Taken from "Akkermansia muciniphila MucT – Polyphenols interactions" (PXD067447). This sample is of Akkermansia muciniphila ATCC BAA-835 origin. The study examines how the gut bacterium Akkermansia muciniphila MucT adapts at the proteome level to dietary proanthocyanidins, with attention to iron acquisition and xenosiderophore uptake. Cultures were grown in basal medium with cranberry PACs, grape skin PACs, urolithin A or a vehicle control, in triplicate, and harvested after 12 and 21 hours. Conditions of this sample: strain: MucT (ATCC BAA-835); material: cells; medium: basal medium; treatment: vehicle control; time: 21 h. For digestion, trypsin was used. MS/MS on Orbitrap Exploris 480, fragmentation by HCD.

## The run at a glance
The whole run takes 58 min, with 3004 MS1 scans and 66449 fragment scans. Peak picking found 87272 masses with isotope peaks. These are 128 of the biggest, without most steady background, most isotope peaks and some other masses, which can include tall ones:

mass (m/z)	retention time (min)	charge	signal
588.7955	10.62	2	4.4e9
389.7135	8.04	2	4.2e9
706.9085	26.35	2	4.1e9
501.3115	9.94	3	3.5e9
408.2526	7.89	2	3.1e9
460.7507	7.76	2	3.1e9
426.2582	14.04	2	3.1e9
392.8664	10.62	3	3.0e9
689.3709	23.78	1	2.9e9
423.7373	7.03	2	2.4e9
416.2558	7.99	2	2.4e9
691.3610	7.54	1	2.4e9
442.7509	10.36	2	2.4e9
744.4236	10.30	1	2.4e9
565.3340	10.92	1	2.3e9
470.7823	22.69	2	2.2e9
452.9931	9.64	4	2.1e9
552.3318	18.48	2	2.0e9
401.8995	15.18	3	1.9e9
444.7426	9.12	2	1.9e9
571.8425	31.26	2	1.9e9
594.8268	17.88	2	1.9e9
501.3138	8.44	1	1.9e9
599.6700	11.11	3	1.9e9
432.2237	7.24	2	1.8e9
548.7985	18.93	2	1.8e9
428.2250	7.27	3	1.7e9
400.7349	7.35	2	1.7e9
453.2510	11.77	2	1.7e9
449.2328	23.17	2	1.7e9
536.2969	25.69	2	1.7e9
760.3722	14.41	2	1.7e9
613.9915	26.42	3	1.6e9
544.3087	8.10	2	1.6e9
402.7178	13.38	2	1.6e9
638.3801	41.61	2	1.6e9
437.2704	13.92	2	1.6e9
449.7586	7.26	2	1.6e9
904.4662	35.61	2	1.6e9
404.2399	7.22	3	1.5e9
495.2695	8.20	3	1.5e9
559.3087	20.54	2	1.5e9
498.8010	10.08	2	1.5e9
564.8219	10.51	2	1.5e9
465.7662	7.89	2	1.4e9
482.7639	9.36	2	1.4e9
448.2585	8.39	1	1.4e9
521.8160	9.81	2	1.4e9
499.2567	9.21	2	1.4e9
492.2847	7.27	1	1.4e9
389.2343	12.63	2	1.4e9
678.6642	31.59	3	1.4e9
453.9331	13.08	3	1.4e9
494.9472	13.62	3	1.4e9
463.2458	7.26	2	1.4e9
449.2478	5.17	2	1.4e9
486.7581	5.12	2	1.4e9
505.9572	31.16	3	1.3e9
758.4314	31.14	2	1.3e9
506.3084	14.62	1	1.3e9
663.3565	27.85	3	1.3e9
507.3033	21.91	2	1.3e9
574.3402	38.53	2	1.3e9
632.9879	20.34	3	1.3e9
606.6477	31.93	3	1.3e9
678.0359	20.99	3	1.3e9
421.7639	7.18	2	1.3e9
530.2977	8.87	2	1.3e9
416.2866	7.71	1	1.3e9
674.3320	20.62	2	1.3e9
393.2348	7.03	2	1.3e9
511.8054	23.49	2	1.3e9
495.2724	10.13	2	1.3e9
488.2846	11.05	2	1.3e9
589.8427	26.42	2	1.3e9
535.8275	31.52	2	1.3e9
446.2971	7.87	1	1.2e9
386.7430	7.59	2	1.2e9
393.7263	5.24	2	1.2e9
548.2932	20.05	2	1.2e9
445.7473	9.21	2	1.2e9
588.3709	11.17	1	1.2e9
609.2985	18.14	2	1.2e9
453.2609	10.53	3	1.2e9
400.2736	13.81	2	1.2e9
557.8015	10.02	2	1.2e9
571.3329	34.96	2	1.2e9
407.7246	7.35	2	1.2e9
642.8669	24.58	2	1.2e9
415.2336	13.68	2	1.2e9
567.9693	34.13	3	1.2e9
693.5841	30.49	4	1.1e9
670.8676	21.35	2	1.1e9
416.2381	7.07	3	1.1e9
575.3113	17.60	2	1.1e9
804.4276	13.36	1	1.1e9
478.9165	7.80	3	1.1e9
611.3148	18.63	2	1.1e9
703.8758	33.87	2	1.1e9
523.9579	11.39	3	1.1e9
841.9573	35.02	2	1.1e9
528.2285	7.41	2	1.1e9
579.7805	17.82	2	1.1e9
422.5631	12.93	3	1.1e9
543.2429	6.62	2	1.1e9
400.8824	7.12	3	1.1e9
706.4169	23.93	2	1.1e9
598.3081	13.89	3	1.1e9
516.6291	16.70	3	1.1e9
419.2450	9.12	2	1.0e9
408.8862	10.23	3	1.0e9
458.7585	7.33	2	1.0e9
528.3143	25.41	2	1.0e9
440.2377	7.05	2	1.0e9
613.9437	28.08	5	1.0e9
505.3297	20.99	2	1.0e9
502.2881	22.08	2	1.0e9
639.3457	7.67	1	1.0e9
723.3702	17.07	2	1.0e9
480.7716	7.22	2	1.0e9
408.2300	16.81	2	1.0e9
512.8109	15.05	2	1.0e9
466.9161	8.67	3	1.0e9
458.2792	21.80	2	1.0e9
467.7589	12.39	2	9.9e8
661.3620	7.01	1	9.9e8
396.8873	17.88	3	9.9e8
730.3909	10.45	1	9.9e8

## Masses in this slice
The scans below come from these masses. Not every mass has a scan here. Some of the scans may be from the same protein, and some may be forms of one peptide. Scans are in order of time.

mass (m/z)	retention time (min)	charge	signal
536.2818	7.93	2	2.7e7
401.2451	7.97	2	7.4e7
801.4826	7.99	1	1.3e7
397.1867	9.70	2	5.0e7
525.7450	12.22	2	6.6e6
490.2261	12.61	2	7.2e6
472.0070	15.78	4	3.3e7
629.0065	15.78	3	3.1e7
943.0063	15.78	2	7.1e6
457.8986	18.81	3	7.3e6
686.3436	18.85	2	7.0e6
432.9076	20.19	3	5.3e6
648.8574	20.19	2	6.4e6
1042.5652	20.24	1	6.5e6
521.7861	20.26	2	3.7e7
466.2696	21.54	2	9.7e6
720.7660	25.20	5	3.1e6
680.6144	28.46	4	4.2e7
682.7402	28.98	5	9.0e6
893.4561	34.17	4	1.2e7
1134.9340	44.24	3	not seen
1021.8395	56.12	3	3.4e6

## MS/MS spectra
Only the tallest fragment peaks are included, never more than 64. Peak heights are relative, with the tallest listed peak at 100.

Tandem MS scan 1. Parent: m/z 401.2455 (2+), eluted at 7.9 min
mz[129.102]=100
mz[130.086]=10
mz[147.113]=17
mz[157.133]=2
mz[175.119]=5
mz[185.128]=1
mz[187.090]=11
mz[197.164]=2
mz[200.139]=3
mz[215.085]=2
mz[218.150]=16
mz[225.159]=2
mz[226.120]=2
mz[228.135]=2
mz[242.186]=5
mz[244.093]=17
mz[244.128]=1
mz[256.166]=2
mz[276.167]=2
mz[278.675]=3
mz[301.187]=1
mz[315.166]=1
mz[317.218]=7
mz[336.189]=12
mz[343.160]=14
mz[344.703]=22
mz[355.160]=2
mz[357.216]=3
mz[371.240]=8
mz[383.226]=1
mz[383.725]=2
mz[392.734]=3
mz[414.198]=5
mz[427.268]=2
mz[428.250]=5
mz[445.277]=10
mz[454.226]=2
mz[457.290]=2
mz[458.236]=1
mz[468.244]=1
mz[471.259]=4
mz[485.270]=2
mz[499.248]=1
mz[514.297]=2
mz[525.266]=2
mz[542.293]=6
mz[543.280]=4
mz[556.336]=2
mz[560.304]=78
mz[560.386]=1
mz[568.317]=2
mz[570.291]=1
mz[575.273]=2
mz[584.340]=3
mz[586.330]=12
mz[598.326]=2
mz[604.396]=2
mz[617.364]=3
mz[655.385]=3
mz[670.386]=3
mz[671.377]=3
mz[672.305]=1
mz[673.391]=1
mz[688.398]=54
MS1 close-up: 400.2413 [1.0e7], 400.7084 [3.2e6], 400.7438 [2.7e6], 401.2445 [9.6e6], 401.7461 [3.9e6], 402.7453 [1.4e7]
Annotation: y1 = 147.113, y3 = 317.218, y4 = 445.277, y6 = 617.364, y7 = 688.398, y7^2 = 344.703, b2 = 185.128, b3 = 256.166, b4 = 357.216, b5 = 485.270, b6 = 542.293, y1-18 = 129.102, y1-17 = 130.086, y2-18 = 242.186, y4-18 = 427.268, y4-17 = 428.250, y7-18 = 670.386, y7-17 = 671.377, y7-17^2 = 336.189, b5-17 = 468.244, b6-17 = 525.266, a2 = 157.133, a6 = 514.297, parent-17^2 = 392.734, int. AAT-18 = 226.120, int. AAT = 244.128
Possible identities:
1. LAATQGLK [highly likely]
From: Bacteriophage head to tail connecting protein (CXU22_03560, A0A2N8HF49)

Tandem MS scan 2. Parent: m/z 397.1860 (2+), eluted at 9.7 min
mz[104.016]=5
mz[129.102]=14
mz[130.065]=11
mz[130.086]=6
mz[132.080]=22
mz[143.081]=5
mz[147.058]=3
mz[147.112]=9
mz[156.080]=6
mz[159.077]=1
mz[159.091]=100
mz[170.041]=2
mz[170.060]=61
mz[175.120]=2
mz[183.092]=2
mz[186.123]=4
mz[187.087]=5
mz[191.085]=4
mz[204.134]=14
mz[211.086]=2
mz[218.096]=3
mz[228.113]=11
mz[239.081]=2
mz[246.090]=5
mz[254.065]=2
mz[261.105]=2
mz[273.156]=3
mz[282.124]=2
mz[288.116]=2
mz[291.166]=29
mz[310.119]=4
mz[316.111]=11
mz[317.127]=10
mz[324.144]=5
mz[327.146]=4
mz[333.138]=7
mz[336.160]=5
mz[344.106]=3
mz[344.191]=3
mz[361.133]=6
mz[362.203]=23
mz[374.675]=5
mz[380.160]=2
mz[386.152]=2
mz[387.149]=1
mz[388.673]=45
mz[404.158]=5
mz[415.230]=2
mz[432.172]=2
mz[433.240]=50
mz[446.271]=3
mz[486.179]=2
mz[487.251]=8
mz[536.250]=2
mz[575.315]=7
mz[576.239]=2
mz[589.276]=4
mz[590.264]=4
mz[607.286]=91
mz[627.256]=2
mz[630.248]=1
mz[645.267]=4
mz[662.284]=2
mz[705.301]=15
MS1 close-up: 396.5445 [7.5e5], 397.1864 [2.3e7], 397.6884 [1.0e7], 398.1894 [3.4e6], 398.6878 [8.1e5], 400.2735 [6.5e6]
Annotation: no ion series assigned
Possible identities: no peptide assigned

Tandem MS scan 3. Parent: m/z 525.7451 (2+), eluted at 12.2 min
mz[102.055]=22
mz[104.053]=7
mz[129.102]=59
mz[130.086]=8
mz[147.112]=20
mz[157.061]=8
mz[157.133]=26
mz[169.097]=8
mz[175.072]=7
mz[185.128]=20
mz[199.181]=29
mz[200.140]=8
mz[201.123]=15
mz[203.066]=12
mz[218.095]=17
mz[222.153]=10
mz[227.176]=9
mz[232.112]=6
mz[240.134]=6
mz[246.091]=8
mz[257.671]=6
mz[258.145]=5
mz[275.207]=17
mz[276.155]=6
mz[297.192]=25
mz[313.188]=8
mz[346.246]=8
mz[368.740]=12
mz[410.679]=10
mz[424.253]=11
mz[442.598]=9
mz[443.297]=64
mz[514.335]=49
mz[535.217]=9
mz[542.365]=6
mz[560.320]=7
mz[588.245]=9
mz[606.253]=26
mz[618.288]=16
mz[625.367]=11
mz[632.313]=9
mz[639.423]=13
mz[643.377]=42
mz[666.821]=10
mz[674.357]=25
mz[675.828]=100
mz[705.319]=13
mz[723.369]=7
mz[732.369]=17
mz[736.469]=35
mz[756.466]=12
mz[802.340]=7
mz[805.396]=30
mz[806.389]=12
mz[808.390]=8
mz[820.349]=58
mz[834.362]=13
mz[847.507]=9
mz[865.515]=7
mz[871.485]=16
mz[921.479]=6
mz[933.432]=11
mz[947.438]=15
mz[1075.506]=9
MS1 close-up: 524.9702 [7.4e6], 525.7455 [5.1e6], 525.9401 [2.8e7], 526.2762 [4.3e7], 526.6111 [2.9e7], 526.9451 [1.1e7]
Annotation: no ion series assigned
Possible identities: unidentified

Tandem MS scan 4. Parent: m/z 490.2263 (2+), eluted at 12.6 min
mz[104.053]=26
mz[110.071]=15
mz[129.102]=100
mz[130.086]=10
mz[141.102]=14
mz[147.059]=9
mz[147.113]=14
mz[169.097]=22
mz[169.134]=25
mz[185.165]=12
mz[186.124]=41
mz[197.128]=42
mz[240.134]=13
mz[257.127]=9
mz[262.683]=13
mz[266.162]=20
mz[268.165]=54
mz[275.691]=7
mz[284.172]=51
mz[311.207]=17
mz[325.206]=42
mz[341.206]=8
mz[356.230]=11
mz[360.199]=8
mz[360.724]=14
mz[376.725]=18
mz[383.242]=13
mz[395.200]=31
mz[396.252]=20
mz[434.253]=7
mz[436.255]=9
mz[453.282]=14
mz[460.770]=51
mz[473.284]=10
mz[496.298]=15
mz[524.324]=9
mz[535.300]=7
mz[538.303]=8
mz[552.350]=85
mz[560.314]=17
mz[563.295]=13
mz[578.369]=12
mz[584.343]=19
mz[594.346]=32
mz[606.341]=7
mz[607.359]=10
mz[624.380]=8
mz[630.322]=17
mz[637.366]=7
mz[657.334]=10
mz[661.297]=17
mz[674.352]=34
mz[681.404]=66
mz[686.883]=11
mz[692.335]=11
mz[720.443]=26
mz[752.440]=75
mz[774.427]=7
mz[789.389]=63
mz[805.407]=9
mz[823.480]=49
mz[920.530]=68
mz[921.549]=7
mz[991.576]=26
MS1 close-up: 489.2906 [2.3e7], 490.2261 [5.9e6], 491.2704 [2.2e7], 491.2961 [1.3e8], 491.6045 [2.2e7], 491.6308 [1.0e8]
Annotation: y3 = 360.199, y4 = 473.284, y5 = 560.314, y6 = 674.352, y7 = 805.407, y6-17 = 657.334, a2 = 147.059, immonium M = 104.053
Possible identities:
1. ACMNSLNAR [highly likely]
From: CBM6 domain-containing protein (Amuc_1437, B2UKY6)

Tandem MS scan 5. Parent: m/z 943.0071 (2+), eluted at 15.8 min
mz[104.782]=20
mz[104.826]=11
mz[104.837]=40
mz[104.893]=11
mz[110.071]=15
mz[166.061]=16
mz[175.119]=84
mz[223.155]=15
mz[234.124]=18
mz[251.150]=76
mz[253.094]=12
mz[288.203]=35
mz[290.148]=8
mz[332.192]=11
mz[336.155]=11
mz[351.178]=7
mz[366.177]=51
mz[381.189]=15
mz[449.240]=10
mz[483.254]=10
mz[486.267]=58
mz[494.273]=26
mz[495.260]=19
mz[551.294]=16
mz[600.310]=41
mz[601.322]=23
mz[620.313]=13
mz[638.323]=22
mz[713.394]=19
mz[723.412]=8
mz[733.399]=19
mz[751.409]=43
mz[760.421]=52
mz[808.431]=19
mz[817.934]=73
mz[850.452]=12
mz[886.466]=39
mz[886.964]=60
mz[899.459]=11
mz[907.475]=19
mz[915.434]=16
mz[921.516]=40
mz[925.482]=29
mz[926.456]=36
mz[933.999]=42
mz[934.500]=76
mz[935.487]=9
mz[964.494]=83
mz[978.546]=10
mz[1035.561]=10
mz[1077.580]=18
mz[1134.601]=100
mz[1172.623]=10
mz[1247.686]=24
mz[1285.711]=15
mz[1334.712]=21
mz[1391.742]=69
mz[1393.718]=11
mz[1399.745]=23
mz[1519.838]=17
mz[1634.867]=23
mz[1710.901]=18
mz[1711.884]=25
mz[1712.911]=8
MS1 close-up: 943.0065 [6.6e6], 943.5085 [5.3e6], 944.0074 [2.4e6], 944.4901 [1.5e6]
Annotation: y1 = 175.119, y2 = 290.148, y4 = 486.267, y5 = 600.310, y6 = 713.394, y7 = 850.452, y8 = 907.475, y9 = 964.494, y10 = 1077.580, y11 = 1134.601, y12 = 1247.686, y13 = 1334.712, y14 = 1391.742, y15 = 1519.838, y15^2 = 760.421, y16 = 1634.867, y16^2 = 817.934, y17^2 = 886.466, b2 = 251.150, b3 = 366.177, b4 = 494.273, b5 = 551.294, b6 = 638.323, b7 = 751.409, b8 = 808.431, b9 = 921.516, b10 = 978.546, b11 = 1035.561, b12 = 1172.623, b13 = 1285.711, b14 = 1399.745, b17 = 1710.901, b6-18 = 620.313, b7-18 = 733.399, a2 = 223.155, a7 = 723.412, parent-18^2 = 933.999, parent-17^2 = 934.500, int. HD = 253.094, int. HDK = 381.189, immonium H = 110.071, y17^2 13C = 886.964
Possible identities:
1. LHDKGSIGIGGHINPVDR [almost certain]
From: Phosphoesterase (Amuc_2046, B2UP85)

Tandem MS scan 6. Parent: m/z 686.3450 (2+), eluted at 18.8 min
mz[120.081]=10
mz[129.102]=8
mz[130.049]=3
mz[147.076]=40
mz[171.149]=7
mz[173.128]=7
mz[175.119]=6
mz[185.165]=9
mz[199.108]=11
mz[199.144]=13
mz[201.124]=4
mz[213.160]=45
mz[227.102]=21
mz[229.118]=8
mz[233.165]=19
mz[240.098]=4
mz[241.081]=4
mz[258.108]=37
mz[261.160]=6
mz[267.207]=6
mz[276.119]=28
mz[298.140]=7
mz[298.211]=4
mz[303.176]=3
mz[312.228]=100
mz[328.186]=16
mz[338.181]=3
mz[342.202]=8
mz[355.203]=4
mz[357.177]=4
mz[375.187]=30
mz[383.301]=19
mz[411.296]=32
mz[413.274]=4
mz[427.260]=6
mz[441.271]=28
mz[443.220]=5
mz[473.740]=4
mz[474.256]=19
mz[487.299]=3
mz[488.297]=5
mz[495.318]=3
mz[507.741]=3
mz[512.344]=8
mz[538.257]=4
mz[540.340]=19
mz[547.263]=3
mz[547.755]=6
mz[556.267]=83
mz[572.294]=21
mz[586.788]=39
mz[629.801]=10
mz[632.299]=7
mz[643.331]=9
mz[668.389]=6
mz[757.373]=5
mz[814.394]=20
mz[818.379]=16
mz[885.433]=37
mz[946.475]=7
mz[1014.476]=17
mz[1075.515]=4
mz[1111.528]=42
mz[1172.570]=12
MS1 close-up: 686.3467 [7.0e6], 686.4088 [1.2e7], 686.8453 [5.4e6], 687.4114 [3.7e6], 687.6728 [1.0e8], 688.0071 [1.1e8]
Annotation: y1 = 175.119, y2 = 338.181, y4 = 572.294, y5 = 643.331, y6 = 757.373, y7 = 814.394, y8 = 885.433, y8^2 = 443.220, y9 = 1014.476, y9^2 = 507.741, y10 = 1111.528, y10^2 = 556.267, y11^2 = 629.801, b2 = 261.160, y10-18^2 = 547.263, y10-17^2 = 547.755, a2 = 233.165, int. EAG-18 = 240.098, int. EAG = 258.108, int. PEA = 298.140, immonium F = 120.081
Possible identities:
1. IFPEAGNAPHYR [almost certain]
From: CBM6 domain-containing protein (Amuc_1437, B2UKY6)

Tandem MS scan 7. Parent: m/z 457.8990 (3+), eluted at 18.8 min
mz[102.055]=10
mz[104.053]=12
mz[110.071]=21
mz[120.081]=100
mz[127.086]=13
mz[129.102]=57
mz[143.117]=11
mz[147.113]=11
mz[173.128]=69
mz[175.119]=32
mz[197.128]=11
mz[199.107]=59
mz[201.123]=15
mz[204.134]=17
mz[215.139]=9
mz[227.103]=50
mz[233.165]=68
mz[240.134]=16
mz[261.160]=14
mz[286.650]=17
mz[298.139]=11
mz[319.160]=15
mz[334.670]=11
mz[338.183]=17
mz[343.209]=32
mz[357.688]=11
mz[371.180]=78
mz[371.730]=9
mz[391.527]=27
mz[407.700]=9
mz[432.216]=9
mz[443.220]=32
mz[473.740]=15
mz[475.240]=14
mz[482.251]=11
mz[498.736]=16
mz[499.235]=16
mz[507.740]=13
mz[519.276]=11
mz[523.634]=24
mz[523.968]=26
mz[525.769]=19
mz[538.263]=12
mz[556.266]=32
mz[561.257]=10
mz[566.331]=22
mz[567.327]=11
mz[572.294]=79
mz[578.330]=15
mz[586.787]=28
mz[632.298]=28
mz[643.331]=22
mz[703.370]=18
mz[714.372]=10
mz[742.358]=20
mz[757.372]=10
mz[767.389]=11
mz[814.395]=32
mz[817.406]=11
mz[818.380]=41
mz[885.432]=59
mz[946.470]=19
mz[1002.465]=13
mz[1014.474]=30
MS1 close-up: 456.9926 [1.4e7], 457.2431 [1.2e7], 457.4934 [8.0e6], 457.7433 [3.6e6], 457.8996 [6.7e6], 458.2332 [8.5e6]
Same neutral mass as scan 6, at another charge and at about the same time. The peaks in common include that scan's y5, y6, y7, y8, y8^2, y9, y9^2 and y10^2.
Annotation: y1 = 175.119, y2 = 338.183, y3 = 475.240, y4 = 572.294, y4^2 = 286.650, y5 = 643.331, y6 = 757.372, y7 = 814.395, y7^2 = 407.700, y8 = 885.432, y8^2 = 443.220, y9 = 1014.474, y9^2 = 507.740, y10^2 = 556.266, y10^3 = 371.180, b2 = 261.160, y9-18^2 = 498.736, a2 = 233.165, int. PE-28 = 199.107, int. PE = 227.103, int. PEA = 298.139, immonium E = 102.055, immonium H = 110.071, immonium F = 120.081, y9-18^2 13C = 499.235
Possible identities:
1. IFPEAGNAPHYR [almost certain]
From: CBM6 domain-containing protein (Amuc_1437, B2UKY6)

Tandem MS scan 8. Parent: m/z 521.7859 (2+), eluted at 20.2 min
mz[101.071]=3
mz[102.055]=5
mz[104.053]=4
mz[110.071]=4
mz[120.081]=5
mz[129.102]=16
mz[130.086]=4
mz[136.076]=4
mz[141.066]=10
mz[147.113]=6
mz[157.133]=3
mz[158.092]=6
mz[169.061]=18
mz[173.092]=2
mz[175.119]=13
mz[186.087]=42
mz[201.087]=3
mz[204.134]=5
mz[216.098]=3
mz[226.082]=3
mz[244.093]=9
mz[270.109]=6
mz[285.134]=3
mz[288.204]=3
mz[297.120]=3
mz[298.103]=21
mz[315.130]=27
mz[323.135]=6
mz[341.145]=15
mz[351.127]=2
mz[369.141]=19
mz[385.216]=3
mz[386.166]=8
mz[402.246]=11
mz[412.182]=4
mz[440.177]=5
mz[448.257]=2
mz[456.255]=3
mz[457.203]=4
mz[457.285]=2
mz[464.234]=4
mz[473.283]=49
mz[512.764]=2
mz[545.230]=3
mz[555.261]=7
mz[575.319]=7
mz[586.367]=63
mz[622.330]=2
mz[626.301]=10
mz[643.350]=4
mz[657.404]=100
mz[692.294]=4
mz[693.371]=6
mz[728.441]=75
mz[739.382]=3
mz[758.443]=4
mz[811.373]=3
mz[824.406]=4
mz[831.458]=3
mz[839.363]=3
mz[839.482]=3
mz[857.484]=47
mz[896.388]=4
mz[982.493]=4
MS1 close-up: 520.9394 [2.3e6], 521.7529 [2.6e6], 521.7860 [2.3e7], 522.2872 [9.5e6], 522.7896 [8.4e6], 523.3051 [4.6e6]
Annotation: y1 = 175.119, y2 = 288.204, y3 = 402.246, y4 = 473.283, y5 = 586.367, y6 = 657.404, y7 = 728.441, y8 = 857.484, b2 = 186.087, b3 = 315.130, b4 = 386.166, b5 = 457.203, y3-17 = 385.216, y4-17 = 456.255, b2-17 = 169.061, b3-18 = 297.120, b3-17 = 298.103, b4-17 = 369.141, b5-17 = 440.177, a2 = 158.092, int. EA-28 = 173.092, int. EA = 201.087, int. NE-28 = 216.098, int. NE-18 = 226.082, int. NE = 244.093, immonium E = 102.055
Possible identities:
1. ANEAALANLR [almost certain]
From: Phosphoesterase (Amuc_2046, B2UP85)

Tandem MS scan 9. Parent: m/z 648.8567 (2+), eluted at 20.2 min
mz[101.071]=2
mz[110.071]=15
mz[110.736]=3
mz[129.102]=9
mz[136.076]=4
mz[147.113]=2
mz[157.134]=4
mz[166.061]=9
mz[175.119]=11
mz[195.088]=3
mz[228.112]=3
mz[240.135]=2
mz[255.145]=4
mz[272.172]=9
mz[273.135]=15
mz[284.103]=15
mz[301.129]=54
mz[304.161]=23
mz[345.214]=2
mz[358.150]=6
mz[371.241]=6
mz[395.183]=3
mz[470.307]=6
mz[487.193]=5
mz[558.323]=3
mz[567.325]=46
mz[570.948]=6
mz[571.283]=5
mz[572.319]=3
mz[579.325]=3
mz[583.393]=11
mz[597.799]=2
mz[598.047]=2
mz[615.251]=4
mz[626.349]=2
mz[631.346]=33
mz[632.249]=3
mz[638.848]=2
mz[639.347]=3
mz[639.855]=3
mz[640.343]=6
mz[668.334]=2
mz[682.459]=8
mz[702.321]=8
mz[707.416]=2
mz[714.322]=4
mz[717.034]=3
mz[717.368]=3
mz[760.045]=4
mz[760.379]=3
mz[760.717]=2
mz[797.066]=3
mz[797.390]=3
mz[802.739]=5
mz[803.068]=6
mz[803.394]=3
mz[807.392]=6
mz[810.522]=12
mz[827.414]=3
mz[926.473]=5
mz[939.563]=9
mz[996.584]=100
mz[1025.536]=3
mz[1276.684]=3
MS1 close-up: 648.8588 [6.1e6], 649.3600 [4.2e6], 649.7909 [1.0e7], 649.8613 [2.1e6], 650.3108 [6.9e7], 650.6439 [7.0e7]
Annotation: y1 = 175.119, y2 = 272.172, y3 = 371.241, y4 = 470.307, y5 = 583.393, y6 = 682.459, y7 = 810.522, y8 = 939.563, y9 = 996.584, y10^2 = 567.325, b2 = 301.129, b3 = 358.150, b4 = 487.193, b5 = 615.251, b6 = 714.322, b7 = 827.414, b8 = 926.473, b9 = 1025.536, y2-17 = 255.145, y10-18^2 = 558.323, a2 = 273.135, parent-18^2 = 639.855, parent-17^2 = 640.343, int. HG = 195.088, immonium Q = 101.071, immonium H = 110.071, immonium Y = 136.076
Possible identities:
1. YHGEQVLVVPR [almost certain]
From: Phosphoesterase (Amuc_2046, B2UP85)
Probably co-isolated: ASGTTHLPLTEEKIQYR (3+, m/z 648.68): y4 = 579.325, b7 = 668.334, y5 = 707.416, y10 = 1276.684

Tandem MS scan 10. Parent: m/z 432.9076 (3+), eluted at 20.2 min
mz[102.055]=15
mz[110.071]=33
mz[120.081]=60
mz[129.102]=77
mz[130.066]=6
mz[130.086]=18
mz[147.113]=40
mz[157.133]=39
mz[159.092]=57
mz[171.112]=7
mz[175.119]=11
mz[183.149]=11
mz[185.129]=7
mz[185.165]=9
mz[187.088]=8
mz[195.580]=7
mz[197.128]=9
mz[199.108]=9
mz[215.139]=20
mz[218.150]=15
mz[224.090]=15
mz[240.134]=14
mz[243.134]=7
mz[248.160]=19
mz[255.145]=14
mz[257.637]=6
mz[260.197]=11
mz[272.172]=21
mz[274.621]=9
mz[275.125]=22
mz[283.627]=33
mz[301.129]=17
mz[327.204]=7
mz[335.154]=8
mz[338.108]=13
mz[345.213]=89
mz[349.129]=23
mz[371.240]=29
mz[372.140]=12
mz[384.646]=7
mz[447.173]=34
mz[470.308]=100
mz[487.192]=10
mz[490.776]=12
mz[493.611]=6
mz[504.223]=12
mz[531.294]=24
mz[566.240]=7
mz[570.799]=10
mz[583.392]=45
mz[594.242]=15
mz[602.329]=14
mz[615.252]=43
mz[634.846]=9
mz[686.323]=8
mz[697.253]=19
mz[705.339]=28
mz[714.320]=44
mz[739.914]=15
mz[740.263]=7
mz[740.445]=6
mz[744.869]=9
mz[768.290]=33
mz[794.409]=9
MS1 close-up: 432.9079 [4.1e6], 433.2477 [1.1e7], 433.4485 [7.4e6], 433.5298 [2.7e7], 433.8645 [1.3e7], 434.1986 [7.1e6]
The same neutral mass as scan 9, at another charge and at about the same time. Recurring here: scan 9's b4, b5, b6, y1, y2, y3, y4 and y5.
Annotation: y1 = 175.119, y2 = 272.172, y3 = 371.240, y4 = 470.308, y5 = 583.392, b2 = 301.129, b4 = 487.192, b5 = 615.252, b6 = 714.320, y2-17 = 255.145, a6 = 686.323, immonium E = 102.055, immonium H = 110.071
Possible identities:
1. YHGEQVLVVPR [almost certain]
From: Phosphoesterase (Amuc_2046, B2UP85)
Probably co-isolated: HHDGFCAWPTK (3+, m/z 433.53): y1 = 147.113, y2 = 248.160, b2 = 275.125, y3 = 345.213, b4 = 447.173, y4 = 531.294, b5 = 594.242, y5 = 602.329, b6 = 697.253, y6 = 705.339, b7 = 768.290

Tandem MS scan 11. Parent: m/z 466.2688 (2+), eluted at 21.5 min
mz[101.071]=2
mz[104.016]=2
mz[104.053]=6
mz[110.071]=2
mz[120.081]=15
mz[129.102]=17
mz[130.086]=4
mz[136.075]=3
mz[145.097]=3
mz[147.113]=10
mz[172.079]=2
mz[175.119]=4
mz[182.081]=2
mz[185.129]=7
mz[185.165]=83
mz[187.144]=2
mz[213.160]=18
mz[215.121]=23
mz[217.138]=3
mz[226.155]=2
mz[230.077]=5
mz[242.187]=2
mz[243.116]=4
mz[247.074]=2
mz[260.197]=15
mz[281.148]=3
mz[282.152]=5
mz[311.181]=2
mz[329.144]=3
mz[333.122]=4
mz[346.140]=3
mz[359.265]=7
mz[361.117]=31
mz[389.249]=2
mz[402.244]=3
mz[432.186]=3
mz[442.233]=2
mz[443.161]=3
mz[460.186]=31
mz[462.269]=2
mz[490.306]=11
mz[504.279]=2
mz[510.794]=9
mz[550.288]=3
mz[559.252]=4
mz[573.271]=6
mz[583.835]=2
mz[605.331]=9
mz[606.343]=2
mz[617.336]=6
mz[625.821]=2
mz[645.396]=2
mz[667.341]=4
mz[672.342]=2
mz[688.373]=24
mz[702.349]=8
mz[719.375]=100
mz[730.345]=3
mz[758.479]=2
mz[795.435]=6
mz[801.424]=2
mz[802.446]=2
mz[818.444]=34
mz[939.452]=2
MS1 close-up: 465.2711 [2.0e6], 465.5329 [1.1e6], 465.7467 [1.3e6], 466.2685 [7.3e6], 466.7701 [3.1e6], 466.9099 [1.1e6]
Annotation: y1 = 147.113, y2 = 260.197, y3 = 359.265, y4 = 490.306, y5 = 605.331, y6 = 719.375, y7 = 818.444, b2 = 213.160, b4 = 442.233, b5 = 573.271, b6 = 672.342, y1-18 = 129.102, y1-17 = 130.086, y2-18 = 242.187, y6-17 = 702.349, y7-17 = 801.424, a2 = 185.165, int. ND = 230.077, int. DM = 247.074, int. VND = 329.144, int. DMV = 346.140, int. NDM = 361.117, int. VNDM = 460.186, immonium M = 104.053
Possible identities:
1. LVNDMVIK [almost certain]
From: CBM6 domain-containing protein (Amuc_1437, B2UKY6)

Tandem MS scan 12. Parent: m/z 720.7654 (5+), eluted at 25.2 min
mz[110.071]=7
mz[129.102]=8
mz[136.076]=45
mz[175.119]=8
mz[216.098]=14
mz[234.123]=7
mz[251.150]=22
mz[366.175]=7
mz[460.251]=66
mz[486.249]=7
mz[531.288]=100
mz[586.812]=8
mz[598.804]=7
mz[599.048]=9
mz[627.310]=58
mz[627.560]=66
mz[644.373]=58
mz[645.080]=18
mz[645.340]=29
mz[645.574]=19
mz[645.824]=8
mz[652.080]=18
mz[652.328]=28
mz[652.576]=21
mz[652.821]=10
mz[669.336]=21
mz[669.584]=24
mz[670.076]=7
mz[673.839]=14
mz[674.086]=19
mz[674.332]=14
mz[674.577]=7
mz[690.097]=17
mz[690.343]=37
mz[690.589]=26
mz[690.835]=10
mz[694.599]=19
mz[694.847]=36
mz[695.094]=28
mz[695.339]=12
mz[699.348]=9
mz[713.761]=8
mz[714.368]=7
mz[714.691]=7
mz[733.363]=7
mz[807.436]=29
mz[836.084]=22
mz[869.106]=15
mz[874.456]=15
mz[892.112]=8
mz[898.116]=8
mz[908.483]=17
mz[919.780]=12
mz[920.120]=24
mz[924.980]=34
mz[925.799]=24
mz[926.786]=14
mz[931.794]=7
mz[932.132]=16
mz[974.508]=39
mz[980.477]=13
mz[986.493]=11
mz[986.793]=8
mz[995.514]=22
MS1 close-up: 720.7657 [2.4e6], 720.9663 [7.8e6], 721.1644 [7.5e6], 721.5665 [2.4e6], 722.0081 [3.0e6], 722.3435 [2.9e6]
Compared with scan 5, the neutral mass is about 1714.79 Da heavier. Shared peaks include that scan's b2, b3 and y1.
Annotation: y1 = 175.119, y4 = 460.251, y5 = 531.288, y6 = 644.373, y7 = 807.436, y8 = 908.483, y9 = 995.514, b2 = 251.150, b3 = 366.175, b12^2 = 586.812, b24^3 = 836.084, b25^3 = 869.106, b26^3 = 898.116, b27^3 = 931.794, immonium H = 110.071, immonium Y = 136.076, b27^3 13C = 932.132
Possible identities:
1. LHDKGSIGIGGHINPVDRQSGHDDVSTYLAGVER [highly likely]
From: Phosphoesterase (Amuc_2046, B2UP85)

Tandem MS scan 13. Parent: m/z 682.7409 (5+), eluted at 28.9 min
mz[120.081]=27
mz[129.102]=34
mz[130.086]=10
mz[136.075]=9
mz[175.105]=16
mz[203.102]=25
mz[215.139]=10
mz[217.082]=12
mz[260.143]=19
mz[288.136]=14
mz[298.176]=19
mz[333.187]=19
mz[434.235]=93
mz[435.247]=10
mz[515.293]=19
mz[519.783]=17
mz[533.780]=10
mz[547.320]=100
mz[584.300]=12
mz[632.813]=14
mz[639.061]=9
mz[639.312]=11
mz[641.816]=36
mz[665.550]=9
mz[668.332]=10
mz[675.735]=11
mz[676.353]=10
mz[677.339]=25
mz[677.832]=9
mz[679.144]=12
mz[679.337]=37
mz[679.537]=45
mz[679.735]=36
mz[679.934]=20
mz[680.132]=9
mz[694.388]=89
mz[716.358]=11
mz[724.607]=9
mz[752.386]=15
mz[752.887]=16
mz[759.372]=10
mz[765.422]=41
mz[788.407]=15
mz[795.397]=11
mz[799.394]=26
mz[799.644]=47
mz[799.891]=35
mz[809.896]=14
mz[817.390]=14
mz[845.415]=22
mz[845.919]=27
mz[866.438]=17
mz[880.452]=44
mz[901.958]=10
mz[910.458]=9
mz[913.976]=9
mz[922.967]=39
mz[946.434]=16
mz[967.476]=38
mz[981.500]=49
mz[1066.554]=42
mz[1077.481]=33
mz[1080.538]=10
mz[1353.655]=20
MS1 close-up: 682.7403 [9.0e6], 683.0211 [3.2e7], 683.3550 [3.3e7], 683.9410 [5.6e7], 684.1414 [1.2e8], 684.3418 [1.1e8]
Annotation: no ion series assigned
Possible identities: no confident match
Some peaks fit a peptide that may have been co-isolated: TTLITHQDGVTDAFLTTGR (3+, m/z 683.02): b2 = 203.102, y3 = 333.187, y4 = 434.235, y5 = 547.320, y6 = 694.388, y7 = 765.422, y8 = 880.452, b8 = 910.458, y9 = 981.500, b10 = 1066.554

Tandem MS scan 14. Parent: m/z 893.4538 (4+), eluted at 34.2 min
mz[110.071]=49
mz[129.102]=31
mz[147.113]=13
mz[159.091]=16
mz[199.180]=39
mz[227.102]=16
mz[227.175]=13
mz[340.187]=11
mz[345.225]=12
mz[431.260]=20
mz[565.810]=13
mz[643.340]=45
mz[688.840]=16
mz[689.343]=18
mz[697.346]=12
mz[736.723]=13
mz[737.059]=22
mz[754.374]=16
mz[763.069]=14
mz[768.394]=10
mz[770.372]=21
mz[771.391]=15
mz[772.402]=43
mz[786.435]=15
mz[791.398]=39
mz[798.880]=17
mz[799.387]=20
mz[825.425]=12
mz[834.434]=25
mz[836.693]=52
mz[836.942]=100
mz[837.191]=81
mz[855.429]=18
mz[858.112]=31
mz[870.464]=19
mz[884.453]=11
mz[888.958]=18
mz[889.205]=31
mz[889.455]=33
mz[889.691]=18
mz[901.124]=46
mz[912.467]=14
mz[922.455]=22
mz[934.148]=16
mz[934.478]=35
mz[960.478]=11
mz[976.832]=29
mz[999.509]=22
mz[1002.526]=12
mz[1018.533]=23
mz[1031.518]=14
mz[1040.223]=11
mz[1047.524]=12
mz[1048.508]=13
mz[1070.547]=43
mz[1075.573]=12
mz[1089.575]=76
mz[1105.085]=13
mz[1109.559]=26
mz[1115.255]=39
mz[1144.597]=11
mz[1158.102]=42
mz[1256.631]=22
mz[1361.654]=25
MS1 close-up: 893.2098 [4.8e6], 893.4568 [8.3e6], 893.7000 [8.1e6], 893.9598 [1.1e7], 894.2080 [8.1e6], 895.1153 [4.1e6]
Annotation: y1 = 147.113, y4 = 431.260, y6 = 643.340, y7 = 771.391, y8 = 870.464, y9 = 999.509, y10 = 1070.547, y11 = 1256.631, y12^2 = 697.346, y14^2 = 768.394, b2 = 227.175, b18^2 = 1018.533, b20^2 = 1089.575, b21^2 = 1158.102, b21^3 = 772.402, b22^3 = 834.434, b23^3 = 858.112, b24^3 = 901.124, b25^3 = 934.148, b26^3 = 976.832, b28^3 = 1047.524, y1-18 = 129.102, y7-17 = 754.374, y12-17^2 = 688.840, a2 = 199.180, parent-18^4 = 888.958, parent-17^4 = 889.205, immonium H = 110.071, immonium W = 159.091, y12-17^2 13C = 689.343, parent-17^4 13C = 889.455, b25^3 13C = 934.478
Possible identities:
1. ILYRGEAFTLTGNSLRQDAAHWAEVQPDGQVK [highly likely]
From: CBM6 domain-containing protein (Amuc_1437, B2UKY6)

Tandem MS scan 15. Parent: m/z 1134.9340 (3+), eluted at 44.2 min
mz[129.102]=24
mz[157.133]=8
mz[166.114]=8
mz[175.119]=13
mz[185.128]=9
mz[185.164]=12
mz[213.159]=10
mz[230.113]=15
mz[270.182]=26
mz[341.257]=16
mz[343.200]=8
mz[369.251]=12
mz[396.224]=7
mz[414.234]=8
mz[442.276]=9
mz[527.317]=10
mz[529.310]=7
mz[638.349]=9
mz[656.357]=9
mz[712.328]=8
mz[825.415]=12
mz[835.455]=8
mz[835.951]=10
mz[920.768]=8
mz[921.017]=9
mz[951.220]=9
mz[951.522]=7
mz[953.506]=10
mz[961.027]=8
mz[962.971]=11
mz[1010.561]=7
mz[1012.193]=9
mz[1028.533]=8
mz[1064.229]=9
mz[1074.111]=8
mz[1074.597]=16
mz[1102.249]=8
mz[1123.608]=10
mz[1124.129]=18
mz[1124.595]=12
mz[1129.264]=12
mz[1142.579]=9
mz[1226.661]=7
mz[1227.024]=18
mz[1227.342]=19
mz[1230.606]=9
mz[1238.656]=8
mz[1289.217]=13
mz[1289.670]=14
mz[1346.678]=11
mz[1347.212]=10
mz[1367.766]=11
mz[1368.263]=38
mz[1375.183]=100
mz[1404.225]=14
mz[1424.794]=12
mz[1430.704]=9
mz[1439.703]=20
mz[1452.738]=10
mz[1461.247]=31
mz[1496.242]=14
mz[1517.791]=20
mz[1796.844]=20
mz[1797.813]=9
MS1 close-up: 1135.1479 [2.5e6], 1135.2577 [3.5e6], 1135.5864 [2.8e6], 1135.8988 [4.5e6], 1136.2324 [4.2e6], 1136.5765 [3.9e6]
Annotation: y1 = 175.119, y14^2 = 835.455, y19^2 = 1074.111, y20^2 = 1123.608, y22^2 = 1238.656, y24^2 = 1346.678, y25^2 = 1404.225, y26^2 = 1461.247, y27^2 = 1517.791, b2 = 213.159, b3 = 270.182, b4 = 369.251, y16-18^2 = 951.522, y26-17^2 = 1452.738, a2 = 185.164, a4 = 341.257, parent-17^3 = 1129.264, y14^2 13C = 835.951
Possible identities:
1. VLGVINDDTN(+0.98)DVGAVHLGIVHLFELDTDRVR [highly likely]
2. VLGVINDDTNDVGAVHLGIVHLFELDTDRVR via the M+1 peak [less likely]
Deamidation and a 13C precursor both add about 1 Da.
From: Phosphoesterase (Amuc_2046, B2UP85)

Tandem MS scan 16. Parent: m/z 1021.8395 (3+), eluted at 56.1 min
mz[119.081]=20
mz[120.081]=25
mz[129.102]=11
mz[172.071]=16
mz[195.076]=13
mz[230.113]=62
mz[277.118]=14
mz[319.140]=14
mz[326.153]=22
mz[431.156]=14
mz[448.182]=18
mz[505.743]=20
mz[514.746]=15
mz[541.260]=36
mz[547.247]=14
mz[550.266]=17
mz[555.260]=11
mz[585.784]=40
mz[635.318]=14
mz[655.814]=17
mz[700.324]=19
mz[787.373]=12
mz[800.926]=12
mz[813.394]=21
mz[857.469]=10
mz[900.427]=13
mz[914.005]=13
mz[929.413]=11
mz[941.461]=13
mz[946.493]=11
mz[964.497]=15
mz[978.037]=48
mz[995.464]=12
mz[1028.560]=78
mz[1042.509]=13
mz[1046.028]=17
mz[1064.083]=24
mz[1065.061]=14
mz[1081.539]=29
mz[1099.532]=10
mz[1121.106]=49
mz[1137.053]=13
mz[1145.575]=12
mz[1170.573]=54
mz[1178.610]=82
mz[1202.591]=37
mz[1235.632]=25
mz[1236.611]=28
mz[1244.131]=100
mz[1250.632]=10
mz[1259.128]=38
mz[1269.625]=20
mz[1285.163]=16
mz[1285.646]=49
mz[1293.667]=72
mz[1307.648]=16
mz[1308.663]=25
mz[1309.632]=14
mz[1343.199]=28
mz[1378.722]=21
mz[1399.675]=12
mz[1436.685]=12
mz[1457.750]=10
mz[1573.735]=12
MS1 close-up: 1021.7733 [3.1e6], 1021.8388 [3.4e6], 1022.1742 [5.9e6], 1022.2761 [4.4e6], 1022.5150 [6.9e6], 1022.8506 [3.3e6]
Annotation: y8 = 995.464, y11 = 1236.611, y12 = 1307.648, y13 = 1436.685, y14 = 1573.735, y14^2 = 787.373, y18^2 = 964.497, y19^2 = 1046.028, y20^2 = 1081.539, y21^2 = 1145.575, y22^2 = 1202.591, y23^2 = 1259.128, y24^2 = 1308.663, b2 = 172.071, b3 = 319.140, b4 = 448.182, b5 = 547.247, y21-17^2 = 1137.053, y23-17^2 = 1250.632, b4-17 = 431.156, immonium F = 120.081
Possible identities:
1. GNFEVLNQAYGLALHEAGALLNEEGMFR [almost certain]
From: CBM6 domain-containing protein (Amuc_1437, B2UKY6)

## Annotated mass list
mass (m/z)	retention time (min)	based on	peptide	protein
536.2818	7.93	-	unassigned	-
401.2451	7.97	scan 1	LAATQGLK	Bacteriophage head to tail connecting protein (A0A2N8HF49)
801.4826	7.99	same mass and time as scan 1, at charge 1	LAATQGLK	Bacteriophage head to tail connecting protein (A0A2N8HF49)
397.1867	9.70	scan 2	unassigned	-
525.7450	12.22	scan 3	unassigned	-
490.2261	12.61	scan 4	ACMNSLNAR	CBM6 domain-containing protein (B2UKY6)
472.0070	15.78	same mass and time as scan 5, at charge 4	LHDKGSIGIGGHINPVDR	Phosphoesterase (B2UP85)
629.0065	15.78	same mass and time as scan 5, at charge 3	LHDKGSIGIGGHINPVDR	Phosphoesterase (B2UP85)
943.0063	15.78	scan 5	LHDKGSIGIGGHINPVDR	Phosphoesterase (B2UP85)
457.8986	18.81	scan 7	IFPEAGNAPHYR	CBM6 domain-containing protein (B2UKY6)
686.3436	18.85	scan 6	IFPEAGNAPHYR	CBM6 domain-containing protein (B2UKY6)
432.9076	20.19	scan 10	YHGEQVLVVPR	Phosphoesterase (B2UP85)
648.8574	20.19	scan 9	YHGEQVLVVPR	Phosphoesterase (B2UP85)
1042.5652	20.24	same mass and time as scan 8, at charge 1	ANEAALANLR	Phosphoesterase (B2UP85)
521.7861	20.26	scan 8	ANEAALANLR	Phosphoesterase (B2UP85)
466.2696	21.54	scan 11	LVNDMVIK	CBM6 domain-containing protein (B2UKY6)
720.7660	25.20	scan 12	LHDKGSIGIGGHINPVDRQSGHDDVSTYLAGVER	Phosphoesterase (B2UP85)
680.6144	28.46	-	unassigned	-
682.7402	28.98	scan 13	unassigned	-
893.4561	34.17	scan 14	ILYRGEAFTLTGNSLRQDAAHWAEVQPDGQVK	CBM6 domain-containing protein (B2UKY6)
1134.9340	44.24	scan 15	VLGVINDDTN(+0.98)DVGAVHLGIVHLFELDTDRVR	Phosphoesterase (B2UP85)
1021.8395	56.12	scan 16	GNFEVLNQAYGLALHEAGALLNEEGMFR	CBM6 domain-containing protein (B2UKY6)

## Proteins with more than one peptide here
- Scans 4, 6, 7, 11, 14 and 16: 5 peptides of CBM6 domain-containing protein (Amuc_1437, B2UKY6). These scans cover residues 6-37, 49-88, 116-124 and 701-708 of its 716 residues.
- Scans 5, 8, 9, 10, 12 and 15: 5 peptides of Phosphoesterase (Amuc_2046, B2UP85). These scans cover residues 4-14, 86-119 and 135-175 of its 206 residues.